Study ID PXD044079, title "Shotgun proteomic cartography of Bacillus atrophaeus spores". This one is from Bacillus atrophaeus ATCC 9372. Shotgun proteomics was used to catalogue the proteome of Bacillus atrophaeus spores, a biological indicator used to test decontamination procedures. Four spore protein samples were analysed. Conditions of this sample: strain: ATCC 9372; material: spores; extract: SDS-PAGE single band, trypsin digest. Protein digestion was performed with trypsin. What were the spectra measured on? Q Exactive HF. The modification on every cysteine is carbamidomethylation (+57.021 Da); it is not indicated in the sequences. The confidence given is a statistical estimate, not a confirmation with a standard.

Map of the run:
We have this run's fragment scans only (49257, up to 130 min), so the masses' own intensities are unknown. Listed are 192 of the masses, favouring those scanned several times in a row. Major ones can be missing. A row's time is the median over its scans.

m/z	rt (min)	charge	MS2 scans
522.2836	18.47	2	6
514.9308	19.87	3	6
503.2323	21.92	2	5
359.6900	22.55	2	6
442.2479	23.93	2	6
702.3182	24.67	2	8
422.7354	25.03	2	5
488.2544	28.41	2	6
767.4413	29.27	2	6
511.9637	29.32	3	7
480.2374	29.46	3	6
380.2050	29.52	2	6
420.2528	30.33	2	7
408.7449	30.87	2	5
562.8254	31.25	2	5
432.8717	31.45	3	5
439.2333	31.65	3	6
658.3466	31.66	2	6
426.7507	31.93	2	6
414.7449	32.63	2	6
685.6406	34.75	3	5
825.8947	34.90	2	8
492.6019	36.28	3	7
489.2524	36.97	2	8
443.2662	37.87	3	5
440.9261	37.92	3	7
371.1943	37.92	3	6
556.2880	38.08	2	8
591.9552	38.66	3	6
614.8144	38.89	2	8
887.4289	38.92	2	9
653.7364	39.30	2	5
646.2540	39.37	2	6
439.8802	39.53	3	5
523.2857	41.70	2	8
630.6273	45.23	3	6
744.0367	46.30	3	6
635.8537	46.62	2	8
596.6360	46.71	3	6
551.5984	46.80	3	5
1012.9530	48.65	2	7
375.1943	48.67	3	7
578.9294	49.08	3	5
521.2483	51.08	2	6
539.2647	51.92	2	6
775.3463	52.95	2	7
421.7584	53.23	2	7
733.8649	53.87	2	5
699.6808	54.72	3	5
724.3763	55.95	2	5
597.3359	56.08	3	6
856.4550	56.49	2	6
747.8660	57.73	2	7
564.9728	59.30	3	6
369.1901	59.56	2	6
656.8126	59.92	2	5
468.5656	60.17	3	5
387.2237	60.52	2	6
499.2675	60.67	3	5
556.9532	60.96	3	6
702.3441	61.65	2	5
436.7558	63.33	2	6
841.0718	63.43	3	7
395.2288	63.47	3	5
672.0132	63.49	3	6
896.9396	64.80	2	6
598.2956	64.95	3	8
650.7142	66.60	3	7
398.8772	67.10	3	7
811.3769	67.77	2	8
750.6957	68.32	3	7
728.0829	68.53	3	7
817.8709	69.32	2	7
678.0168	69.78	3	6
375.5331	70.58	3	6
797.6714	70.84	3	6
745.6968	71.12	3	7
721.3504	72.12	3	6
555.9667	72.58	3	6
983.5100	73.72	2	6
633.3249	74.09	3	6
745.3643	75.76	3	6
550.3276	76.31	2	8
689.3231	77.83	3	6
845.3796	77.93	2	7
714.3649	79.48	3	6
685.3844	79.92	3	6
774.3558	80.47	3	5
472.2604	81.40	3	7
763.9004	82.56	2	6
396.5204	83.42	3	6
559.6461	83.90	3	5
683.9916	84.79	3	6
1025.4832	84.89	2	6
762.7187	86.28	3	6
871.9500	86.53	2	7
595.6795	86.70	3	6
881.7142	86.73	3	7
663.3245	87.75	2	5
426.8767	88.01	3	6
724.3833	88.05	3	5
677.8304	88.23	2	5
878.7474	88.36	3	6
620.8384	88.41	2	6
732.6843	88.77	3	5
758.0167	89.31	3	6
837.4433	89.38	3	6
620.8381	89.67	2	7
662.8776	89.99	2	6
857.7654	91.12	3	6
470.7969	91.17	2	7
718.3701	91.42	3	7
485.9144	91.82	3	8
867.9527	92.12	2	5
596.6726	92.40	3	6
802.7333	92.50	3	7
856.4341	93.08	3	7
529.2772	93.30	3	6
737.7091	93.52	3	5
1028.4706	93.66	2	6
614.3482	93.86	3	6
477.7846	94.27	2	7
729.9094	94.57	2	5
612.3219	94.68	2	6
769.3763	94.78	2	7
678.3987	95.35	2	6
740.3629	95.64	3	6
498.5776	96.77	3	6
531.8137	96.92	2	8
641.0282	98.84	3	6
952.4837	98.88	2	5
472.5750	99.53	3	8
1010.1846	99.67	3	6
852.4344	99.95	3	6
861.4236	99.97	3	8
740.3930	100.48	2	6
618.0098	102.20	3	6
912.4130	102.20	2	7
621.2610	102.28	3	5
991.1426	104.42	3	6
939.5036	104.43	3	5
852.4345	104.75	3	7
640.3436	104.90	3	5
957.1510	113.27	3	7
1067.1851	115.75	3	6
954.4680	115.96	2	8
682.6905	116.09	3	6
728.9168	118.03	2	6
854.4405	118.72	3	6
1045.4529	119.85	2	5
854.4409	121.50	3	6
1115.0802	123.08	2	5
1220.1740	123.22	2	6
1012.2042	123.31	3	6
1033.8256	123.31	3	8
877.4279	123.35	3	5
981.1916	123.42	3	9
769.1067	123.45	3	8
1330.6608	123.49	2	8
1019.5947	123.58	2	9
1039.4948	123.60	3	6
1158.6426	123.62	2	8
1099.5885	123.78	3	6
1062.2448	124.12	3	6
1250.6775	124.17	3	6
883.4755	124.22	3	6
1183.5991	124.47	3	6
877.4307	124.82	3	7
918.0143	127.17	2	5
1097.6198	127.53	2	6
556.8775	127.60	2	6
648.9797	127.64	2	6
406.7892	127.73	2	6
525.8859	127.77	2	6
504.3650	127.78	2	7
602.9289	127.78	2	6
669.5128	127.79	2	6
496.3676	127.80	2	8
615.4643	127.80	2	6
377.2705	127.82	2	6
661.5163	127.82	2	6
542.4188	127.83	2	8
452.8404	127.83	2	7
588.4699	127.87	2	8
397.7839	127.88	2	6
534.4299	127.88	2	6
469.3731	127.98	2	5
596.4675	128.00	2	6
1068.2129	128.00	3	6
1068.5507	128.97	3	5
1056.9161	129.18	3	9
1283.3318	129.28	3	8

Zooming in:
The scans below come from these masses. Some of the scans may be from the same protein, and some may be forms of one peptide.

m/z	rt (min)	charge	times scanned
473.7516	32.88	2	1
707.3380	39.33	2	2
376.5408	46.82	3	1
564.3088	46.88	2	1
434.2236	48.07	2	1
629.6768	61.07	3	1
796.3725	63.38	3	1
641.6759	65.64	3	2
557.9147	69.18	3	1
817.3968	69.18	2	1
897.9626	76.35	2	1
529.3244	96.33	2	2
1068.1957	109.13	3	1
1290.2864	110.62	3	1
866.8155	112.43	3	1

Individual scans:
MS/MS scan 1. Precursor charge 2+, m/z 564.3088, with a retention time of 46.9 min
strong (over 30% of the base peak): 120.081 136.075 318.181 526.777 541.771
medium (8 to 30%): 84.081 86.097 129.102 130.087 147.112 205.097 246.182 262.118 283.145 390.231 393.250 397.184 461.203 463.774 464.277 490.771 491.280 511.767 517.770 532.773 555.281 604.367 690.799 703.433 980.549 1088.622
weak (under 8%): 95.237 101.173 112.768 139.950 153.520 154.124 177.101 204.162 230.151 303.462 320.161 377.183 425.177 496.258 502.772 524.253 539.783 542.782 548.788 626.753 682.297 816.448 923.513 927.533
First choice: FGGYVLTKDK [almost certain]
Fragment assignments: 84.081 imm(K-NH3), 86.097 imm(L/I), 120.081 imm(F), 129.102 y1-H2O, 130.087 y1-NH3, 136.075 imm(Y), 147.112 y1, 177.101 a2, 205.097 b2, 230.151 int TK, 262.118 b3, 320.161 int GYV, 377.183 int GGYV, 390.231 y3, 397.184 a4, 425.177 b4, 490.771 y9²⁺, 491.280 y4, 524.253 b5, 604.367 y5, 703.433 y6, 923.513 y8, 980.549 y9

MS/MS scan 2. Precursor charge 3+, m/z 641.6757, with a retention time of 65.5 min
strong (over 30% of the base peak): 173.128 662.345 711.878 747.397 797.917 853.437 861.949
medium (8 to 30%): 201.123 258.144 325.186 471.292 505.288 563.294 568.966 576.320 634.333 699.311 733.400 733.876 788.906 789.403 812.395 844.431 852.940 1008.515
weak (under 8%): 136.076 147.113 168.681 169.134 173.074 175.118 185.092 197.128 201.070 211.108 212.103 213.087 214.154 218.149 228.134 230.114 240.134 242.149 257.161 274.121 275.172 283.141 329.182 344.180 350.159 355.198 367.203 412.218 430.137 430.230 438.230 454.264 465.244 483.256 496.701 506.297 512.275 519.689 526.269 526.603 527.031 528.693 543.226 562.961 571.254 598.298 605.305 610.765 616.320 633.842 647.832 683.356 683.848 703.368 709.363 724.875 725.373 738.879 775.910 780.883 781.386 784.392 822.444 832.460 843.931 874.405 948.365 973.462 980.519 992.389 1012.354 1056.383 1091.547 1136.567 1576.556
First choice: SIQTAVGDRYVVEAMRK [almost certain]
Fragment assignments: 136.076 imm(Y), 147.113 y1, 173.128 a2, 201.123 b2, 212.103 int QT-H2O, 214.154 int IQ-CO, 228.134 int AVG, 230.114 int QT, 242.149 int IQ, 329.182 b3, 367.203 y6²⁺, 412.218 b4-H2O, 430.230 b4, 483.256 b5-H2O, 505.288 y4, 576.320 y9²⁺, 616.320 y5-H2O, 634.333 y5, 662.345 y11²⁺, 703.368 y12-NH3²⁺, 711.878 y12²⁺, 733.400 y6, 738.879 y13-NH3²⁺, 747.397 y13²⁺, 789.403 y14-NH3²⁺, 797.917 y14²⁺, 852.940 y15-H2O²⁺, 853.437 y15-NH3²⁺, 861.949 y15²⁺, 1091.547 b10

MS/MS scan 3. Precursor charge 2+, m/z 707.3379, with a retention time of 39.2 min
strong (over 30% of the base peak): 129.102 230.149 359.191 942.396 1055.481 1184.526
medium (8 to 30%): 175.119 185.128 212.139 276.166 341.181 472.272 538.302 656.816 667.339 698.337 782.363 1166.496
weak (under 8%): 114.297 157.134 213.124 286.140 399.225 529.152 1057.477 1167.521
First choice: TKELCDEYVTR [almost certain]
Fragment assignments: 175.119 y1, 212.139 b2-H2O, 213.124 b2-NH3, 230.149 b2, 276.166 y2, 341.181 b3-H2O, 359.191 b3, 472.272 b4, 538.302 y4, 656.816 y10²⁺, 667.339 y5, 698.337 parent-H2O²⁺, 782.363 y6, 942.396 y7, 1055.481 y8, 1166.496 y9-H2O, 1184.526 y9

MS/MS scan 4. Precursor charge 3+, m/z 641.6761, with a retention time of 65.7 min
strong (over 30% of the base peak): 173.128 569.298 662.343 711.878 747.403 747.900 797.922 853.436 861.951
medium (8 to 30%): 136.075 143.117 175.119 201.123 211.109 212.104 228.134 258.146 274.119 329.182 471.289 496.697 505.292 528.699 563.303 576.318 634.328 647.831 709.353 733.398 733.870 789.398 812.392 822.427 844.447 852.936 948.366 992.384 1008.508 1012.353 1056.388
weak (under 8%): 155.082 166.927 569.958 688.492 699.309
Same precursor as scan 2 and at about the same time. The peaks in common include that scan's y5, y6, y9²⁺, y11²⁺, y12²⁺, y13²⁺, y14²⁺ and y15²⁺.
First choice: SIQTAVGDRYVVEAMRK [almost certain]
Fragment assignments: 136.075 imm(Y), 173.128 a2, 201.123 b2, 228.134 int AVG, 329.182 b3, 505.292 y4, 576.318 y9²⁺, 634.328 y5, 662.343 y11²⁺, 711.878 y12²⁺, 733.398 y6, 747.403 y13²⁺, 747.900 y13²⁺+i, 789.398 y14-NH3²⁺, 797.922 y14²⁺, 852.936 y15-H2O²⁺, 853.436 y15-NH3²⁺, 861.951 y15²⁺

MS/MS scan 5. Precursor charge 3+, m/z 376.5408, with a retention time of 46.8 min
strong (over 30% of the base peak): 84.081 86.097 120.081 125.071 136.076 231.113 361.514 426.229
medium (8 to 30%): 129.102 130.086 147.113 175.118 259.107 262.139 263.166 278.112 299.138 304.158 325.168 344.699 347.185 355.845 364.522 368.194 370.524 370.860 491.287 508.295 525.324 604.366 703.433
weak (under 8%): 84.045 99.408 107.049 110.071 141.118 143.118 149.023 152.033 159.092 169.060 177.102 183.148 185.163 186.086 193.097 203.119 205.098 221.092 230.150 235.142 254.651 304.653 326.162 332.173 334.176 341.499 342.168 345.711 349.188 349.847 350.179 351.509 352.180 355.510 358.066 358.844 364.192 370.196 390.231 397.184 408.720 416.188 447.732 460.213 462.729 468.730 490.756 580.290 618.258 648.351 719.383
Same neutral mass as scan 1, in a different charge state and at about the same time. Shared peaks include scan 1's b2, y1, y3, y4, y5 and y6.
First choice: FGGYVLTKDK [almost certain]
Fragment assignments: 84.081 imm(K-NH3), 86.097 imm(L/I), 120.081 imm(F), 129.102 y1-H2O, 130.086 y1-NH3, 136.076 imm(Y), 147.113 y1, 177.102 a2, 205.098 b2, 262.139 y2, 278.112 int GGY, 370.860 parent-NH3³⁺, 390.231 y3, 491.287 y4, 604.366 y5, 703.433 y6

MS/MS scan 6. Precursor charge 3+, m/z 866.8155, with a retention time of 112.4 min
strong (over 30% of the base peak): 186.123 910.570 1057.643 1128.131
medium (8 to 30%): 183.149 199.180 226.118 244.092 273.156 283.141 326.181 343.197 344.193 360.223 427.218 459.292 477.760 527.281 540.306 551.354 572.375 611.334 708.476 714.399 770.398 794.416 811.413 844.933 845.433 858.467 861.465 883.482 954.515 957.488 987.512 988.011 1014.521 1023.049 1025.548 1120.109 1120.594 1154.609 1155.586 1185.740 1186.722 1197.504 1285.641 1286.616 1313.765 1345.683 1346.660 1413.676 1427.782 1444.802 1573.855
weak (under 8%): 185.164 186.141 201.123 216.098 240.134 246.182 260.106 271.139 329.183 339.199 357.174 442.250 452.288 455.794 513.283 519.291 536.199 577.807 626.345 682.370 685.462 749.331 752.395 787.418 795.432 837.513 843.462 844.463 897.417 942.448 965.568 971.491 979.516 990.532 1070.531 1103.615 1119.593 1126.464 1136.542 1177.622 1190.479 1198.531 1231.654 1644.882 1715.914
First choice: ASGKPLSELAAEMQKFPQLLVNVK [almost certain]
Fragment assignments: 186.123 int GK, 201.123 int LS, 216.098 b3, 226.118 int PQ, 246.182 y2, 260.106 int MQ, 273.156 int SGK, 326.181 b4-H2O, 339.199 int PQL, 343.197 y3-NH3, 344.193 b4, 360.223 y3, 427.218 int PLSE, 442.250 b9²⁺, 452.288 int PQLL, 455.794 y8²⁺, 459.292 y4, 477.760 b10²⁺, 513.283 b11²⁺, 551.354 int PQLLV, 572.375 y5, 577.807 b12²⁺, 611.334 int PLSELA, 685.462 y6, 714.399 y12-NH3²⁺, 752.395 b8-H2O, 770.398 b8, 844.933 b16²⁺, 845.433 b16²⁺+i, 858.467 y15²⁺, 883.482 b9, 910.570 y8, 954.515 b10, 957.488 b18²⁺, 1023.049 y18²⁺, 1025.548 b11, 1057.643 y9, 1119.593 y20-NH3²⁺, 1120.109 b21²⁺, 1128.131 y20²⁺, 1154.609 b12, 1185.740 y10, 1285.641 b13, 1413.676 b14, 1427.782 y12-NH3, 1573.855 y13, 1644.882 y14

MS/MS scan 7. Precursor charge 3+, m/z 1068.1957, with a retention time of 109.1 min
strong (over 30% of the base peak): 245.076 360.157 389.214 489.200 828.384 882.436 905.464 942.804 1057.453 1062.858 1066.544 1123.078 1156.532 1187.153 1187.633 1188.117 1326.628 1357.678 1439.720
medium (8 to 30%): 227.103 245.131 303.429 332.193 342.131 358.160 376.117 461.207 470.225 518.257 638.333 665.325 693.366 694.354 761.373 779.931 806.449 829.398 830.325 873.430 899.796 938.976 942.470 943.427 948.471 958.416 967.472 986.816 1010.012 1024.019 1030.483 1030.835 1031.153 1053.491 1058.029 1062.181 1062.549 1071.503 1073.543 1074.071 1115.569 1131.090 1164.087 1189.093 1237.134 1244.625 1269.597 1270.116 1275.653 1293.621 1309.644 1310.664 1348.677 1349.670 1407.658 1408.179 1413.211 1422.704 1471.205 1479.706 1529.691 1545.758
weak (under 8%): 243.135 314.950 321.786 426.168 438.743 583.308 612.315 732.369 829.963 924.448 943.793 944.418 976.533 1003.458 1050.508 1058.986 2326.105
First choice: LMDEPEDKLPRPVGADLGLVNDYFEGGQK [almost certain]
Fragment assignments: 227.103 int EP, 245.076 int DE, 245.131 b2, 332.193 y3, 342.131 int DEP, 360.157 b3, 376.117 int MDE, 389.214 y4, 461.207 a4, 470.225 int PEDK, 489.200 b4, 518.257 y5, 583.308 int PEDKL, 665.325 y6, 828.384 y7, 830.325 b7, 873.430 b16-H2O²⁺, 882.436 b16²⁺, 938.976 b17²⁺, 943.427 y8, 948.471 y26³⁺, 958.416 b8, 967.472 b18²⁺, 986.816 y27³⁺, 1024.019 b19²⁺, 1053.491 b9-H2O, 1057.453 y9, 1058.029 y20-NH3²⁺, 1062.181 parent-H2O³⁺, 1066.544 y20²⁺, 1071.503 b9, 1073.543 b20²⁺, 1123.078 y21²⁺, 1156.532 y10, 1187.153 y22²⁺, 1188.117 b22²⁺, 1244.625 y23²⁺, 1269.597 y11, 1326.628 y12, 1348.677 y25-H2O²⁺, 1357.678 y25²⁺, 1407.658 b25²⁺, 1413.211 y26-H2O²⁺, 1422.704 y13-NH3, 1439.720 y13, 1471.205 y27-NH3²⁺, 1479.706 y27²⁺

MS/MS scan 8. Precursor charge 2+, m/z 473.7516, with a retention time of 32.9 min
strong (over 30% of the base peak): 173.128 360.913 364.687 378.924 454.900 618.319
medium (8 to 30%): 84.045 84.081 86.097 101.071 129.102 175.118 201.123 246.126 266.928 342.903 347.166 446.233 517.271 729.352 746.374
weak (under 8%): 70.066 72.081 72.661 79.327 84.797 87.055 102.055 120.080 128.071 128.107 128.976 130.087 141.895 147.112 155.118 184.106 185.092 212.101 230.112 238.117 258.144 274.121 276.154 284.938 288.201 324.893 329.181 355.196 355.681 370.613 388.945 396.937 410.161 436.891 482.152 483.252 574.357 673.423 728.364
First choice: SIQTAVGDR [almost certain]
Fragment assignments: 72.081 imm(V), 84.045 imm(Q-NH3), 86.097 imm(L/I), 101.071 imm(Q), 173.128 a2, 175.118 y1, 201.123 b2, 212.101 int QT-H2O, 230.112 int QT, 329.181 b3, 347.166 y3, 364.687 y7-H2O²⁺, 446.233 y4, 483.252 b5-H2O, 517.271 y5, 618.319 y6, 728.364 y7-H2O, 729.352 y7-NH3, 746.374 y7

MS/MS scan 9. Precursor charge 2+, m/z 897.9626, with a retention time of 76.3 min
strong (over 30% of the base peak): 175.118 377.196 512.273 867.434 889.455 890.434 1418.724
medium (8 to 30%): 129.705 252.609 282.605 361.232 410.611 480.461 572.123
First choice: SIQTAVGDRYVVEAMR [highly likely]
Fragment assignments: 175.118 y1, 377.196 y3, 512.273 y8²⁺, 867.434 y7, 889.455 parent-NH3²⁺, 1418.724 b13

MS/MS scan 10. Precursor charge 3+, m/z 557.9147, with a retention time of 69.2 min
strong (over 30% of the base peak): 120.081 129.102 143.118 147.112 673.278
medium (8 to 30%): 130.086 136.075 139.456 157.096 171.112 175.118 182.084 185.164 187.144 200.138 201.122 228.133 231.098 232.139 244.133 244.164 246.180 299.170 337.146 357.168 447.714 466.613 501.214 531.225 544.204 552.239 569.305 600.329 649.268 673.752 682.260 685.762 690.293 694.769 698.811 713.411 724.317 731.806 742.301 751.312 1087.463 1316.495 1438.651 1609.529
First choice: AVISEVEKEMNGDGR and a calcium ion in place of two protons (+37.947 Da), position not fixed by the fragments [about even]
Fragment assignments: 143.118 a2, 171.112 b2, 175.118 y1, 232.139 y2, 447.714 b8²⁺, 501.214 y13³⁺, 552.239 parent-NH3³⁺, 649.268 y6, 685.762 y12-H2O²⁺, 694.769 y12²⁺, 742.301 y13-H2O²⁺, 751.312 y13²⁺

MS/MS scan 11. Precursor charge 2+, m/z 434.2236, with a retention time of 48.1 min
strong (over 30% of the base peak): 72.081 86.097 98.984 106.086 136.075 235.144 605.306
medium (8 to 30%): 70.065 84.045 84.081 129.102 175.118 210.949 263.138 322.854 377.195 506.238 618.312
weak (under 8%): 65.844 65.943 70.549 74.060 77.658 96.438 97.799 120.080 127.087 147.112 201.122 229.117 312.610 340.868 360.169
First choice: YVVEAMR [almost certain]
Fragment assignments: 72.081 imm(V), 84.045 imm(E-H2O), 136.075 imm(Y), 175.118 y1, 201.122 int VE-CO, 229.117 int VE, 235.144 a2, 263.138 b2, 360.169 y3-NH3, 377.195 y3, 506.238 y4, 605.306 y5

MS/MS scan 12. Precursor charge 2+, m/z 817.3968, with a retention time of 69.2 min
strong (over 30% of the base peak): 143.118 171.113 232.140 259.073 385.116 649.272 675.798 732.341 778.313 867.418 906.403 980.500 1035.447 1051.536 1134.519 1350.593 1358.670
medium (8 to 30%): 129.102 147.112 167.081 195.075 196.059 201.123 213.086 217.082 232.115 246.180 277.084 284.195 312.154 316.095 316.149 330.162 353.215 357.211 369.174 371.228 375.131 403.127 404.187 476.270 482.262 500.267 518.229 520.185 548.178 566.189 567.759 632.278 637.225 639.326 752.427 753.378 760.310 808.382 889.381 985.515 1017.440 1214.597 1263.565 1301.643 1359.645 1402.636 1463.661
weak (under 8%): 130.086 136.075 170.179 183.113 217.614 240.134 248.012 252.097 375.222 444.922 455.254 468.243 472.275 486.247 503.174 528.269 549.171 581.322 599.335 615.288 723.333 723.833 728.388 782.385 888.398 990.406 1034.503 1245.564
First choice: AVISEVEKEMNGDGR [almost certain]
Fragment assignments: 143.118 a2, 171.113 b2, 183.113 int IS-H2O, 201.123 int IS, 217.082 int SE, 232.140 y2, 284.195 b3, 312.154 int ISE-H2O, 316.149 int SEV, 330.162 int ISE, 353.215 b4-H2O, 357.211 int VEK, 371.228 b4, 375.131 int EMN, 404.187 y4, 472.275 a5, 482.262 b5-H2O, 500.267 b5, 518.229 y5, 567.759 y10²⁺, 581.322 b6-H2O, 599.335 b6, 632.278 y11²⁺, 649.272 y6, 675.798 y12²⁺, 723.333 y13-H2O²⁺, 723.833 y13-NH3²⁺, 728.388 b7, 732.341 y13²⁺, 760.310 y7-H2O, 778.313 y7, 808.382 parent-H2O²⁺, 888.398 y8-H2O, 889.381 y8-NH3, 906.403 y8, 985.515 b9, 1017.440 y9-H2O, 1035.447 y9, 1134.519 y10, 1245.564 y11-H2O, 1263.565 y11, 1350.593 y12, 1402.636 b13, 1463.661 y13
Another precursor seems to contribute: EM(+15.99)GSYALNNYTEVK/2 at m/z 817.87, with 147.112 y1, 246.180 y2, 277.084 b2, 375.222 y3, 476.270 y4, 753.378 y6, 867.418 y7, 980.500 y8, 1051.536 y9, 1214.597 y10

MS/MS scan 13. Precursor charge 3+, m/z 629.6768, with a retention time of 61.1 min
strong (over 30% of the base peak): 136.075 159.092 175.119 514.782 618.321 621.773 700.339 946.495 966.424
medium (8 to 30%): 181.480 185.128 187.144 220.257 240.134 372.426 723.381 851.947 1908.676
First choice: ALEKEEIKSIQTAVGDR [highly likely]
Fragment assignments: 175.119 y1, 185.128 b2, 514.782 b9²⁺, 618.321 y6, 700.339 b6, 723.381 y13²⁺, 851.947 y15²⁺, 946.495 y9

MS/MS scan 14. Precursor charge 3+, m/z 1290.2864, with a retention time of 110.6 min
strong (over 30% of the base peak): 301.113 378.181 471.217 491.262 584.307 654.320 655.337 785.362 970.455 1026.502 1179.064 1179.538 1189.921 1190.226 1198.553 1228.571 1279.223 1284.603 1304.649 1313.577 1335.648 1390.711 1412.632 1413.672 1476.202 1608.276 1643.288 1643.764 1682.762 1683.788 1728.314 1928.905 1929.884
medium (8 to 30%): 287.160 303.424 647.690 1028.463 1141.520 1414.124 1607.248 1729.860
First choice: NADIGLAFDGDGDRLIAVDEKGNVVDGDQIMYICAK selected as M+1 [about even]; alternatively NADIGLAFDGDGDRLIAVDEKGN(+0.98)VVDGDQIMYICAK [less likely]
Fragment assignments (best match): 301.113 b3, 378.181 y3, 471.217 b5, 491.262 y4, 584.307 b6, 654.320 y5, 655.337 b7, 785.362 y6, 970.455 y17²⁺, 1026.502 y8, 1141.520 y9, 1179.064 b23²⁺, 1198.553 y10, 1313.577 y11, 1335.648 b26²⁺, 1412.632 y12, 1476.202 y27²⁺, 1607.248 y29²⁺, 1643.764 b16, 1682.762 y15, 1928.905 b19

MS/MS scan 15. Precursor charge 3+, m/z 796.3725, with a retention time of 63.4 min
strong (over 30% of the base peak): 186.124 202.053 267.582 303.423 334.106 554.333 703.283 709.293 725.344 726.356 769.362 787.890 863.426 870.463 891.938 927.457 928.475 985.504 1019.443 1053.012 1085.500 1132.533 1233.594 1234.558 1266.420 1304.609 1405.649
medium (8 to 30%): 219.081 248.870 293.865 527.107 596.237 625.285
First choice: AM(+15.99)DAEAGVM(+15.99)ISASHNPVQDNGIK [highly likely]
Fragment assignments: 219.081 b2, 334.106 b3, 863.426 y16²⁺, 870.463 y8, 891.938 y17²⁺, 927.457 y18²⁺
Another precursor seems to contribute: GKTATIYMTFENSK/2 at m/z 795.90, with 186.124 b2, 725.344 y6, 1019.443 y8, 1132.533 y9, 1304.609 y11

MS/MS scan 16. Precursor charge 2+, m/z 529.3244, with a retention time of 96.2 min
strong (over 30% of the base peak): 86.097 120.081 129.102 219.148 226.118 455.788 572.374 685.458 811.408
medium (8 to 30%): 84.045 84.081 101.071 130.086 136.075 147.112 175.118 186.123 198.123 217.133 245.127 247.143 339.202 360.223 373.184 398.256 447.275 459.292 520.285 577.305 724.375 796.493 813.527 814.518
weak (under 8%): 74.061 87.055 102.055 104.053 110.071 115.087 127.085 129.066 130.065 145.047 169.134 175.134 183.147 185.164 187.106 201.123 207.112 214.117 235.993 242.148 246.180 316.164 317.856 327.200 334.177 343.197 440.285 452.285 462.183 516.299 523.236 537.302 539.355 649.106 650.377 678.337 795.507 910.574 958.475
Against scan 6, this peptide measures about 1540.79 Da lighter. The peaks in common include scan 6's y2, y3, y4, y5, y6, y8 and y8²⁺.
First choice: FPQLLVNVK [almost certain]
Fragment assignments: 84.045 imm(Q-NH3), 84.081 imm(K-NH3), 86.097 imm(L/I), 87.055 imm(N), 101.071 imm(Q), 120.081 imm(F), 129.102 y1-H2O, 130.086 y1-NH3, 147.112 y1, 186.123 int VN-CO, 198.123 int PQ-CO, 214.117 int VN, 217.133 a2, 226.118 int PQ, 242.148 int QL, 245.127 b2, 246.180 y2, 327.200 int LVN, 339.202 int PQL, 343.197 y3-NH3, 360.223 y3, 373.184 b3, 440.285 int LLVN, 447.275 y8-NH3²⁺, 452.285 int PQLL, 455.788 y8²⁺, 459.292 y4, 572.374 y5, 685.458 y6, 796.493 y7-NH3, 910.574 y8
Another precursor seems to contribute: VFSFGPTFR/2 at m/z 529.28, with 175.118 y1, 247.143 b2, 334.177 b3, 520.285 y4, 577.305 y5, 724.375 y6, 811.408 y7, 958.475 y8

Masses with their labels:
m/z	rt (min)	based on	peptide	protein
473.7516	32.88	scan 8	SIQTAVGDR	glmM
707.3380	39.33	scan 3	TKELCDEYVTR	glmM
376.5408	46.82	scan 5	FGGYVLTKDK	glmM
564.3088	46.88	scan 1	FGGYVLTKDK	glmM
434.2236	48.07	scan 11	YVVEAMR	glmM
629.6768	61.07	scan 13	ALEKEEIKSIQTAVGDR	glmM
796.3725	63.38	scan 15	AM(+15.99)DAEAGVM(+15.99)ISASHNPVQDNGIK	glmM
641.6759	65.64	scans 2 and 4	SIQTAVGDRYVVEAMRK	glmM
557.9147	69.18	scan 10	AVISEVEKEMNGDGR, carrying a calcium ion in place of two protons (+37.947 Da) at an undetermined site (only a guess)	glmM, if the peptide is right
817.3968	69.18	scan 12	AVISEVEKEMNGDGR	glmM
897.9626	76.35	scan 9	SIQTAVGDRYVVEAMR	glmM
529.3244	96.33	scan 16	FPQLLVNVK	glmM
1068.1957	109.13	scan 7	LMDEPEDKLPRPVGADLGLVNDYFEGGQK	glmM
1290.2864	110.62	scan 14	NADIGLAFDGDGDRLIAVDEKGNVVDGDQIMYICAK selected as M+1 (modification uncertain)	glmM
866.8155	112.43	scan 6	ASGKPLSELAAEMQKFPQLLVNVK	glmM

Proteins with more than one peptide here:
- Scans 1, 2, 3, 4, 5, 6, 7, 8, 9, 11, 12, 13, 14, 15 and 16: 13 peptides of Phosphoglucosamine mutase (glmM, A0ABN3ZIP0). These scans cover residues 29-38, 88-110, 130-158, 232-267, 293-317, 354-377, 392-406 and 426-436 of its 448 residues. Scan 10 may belong here too.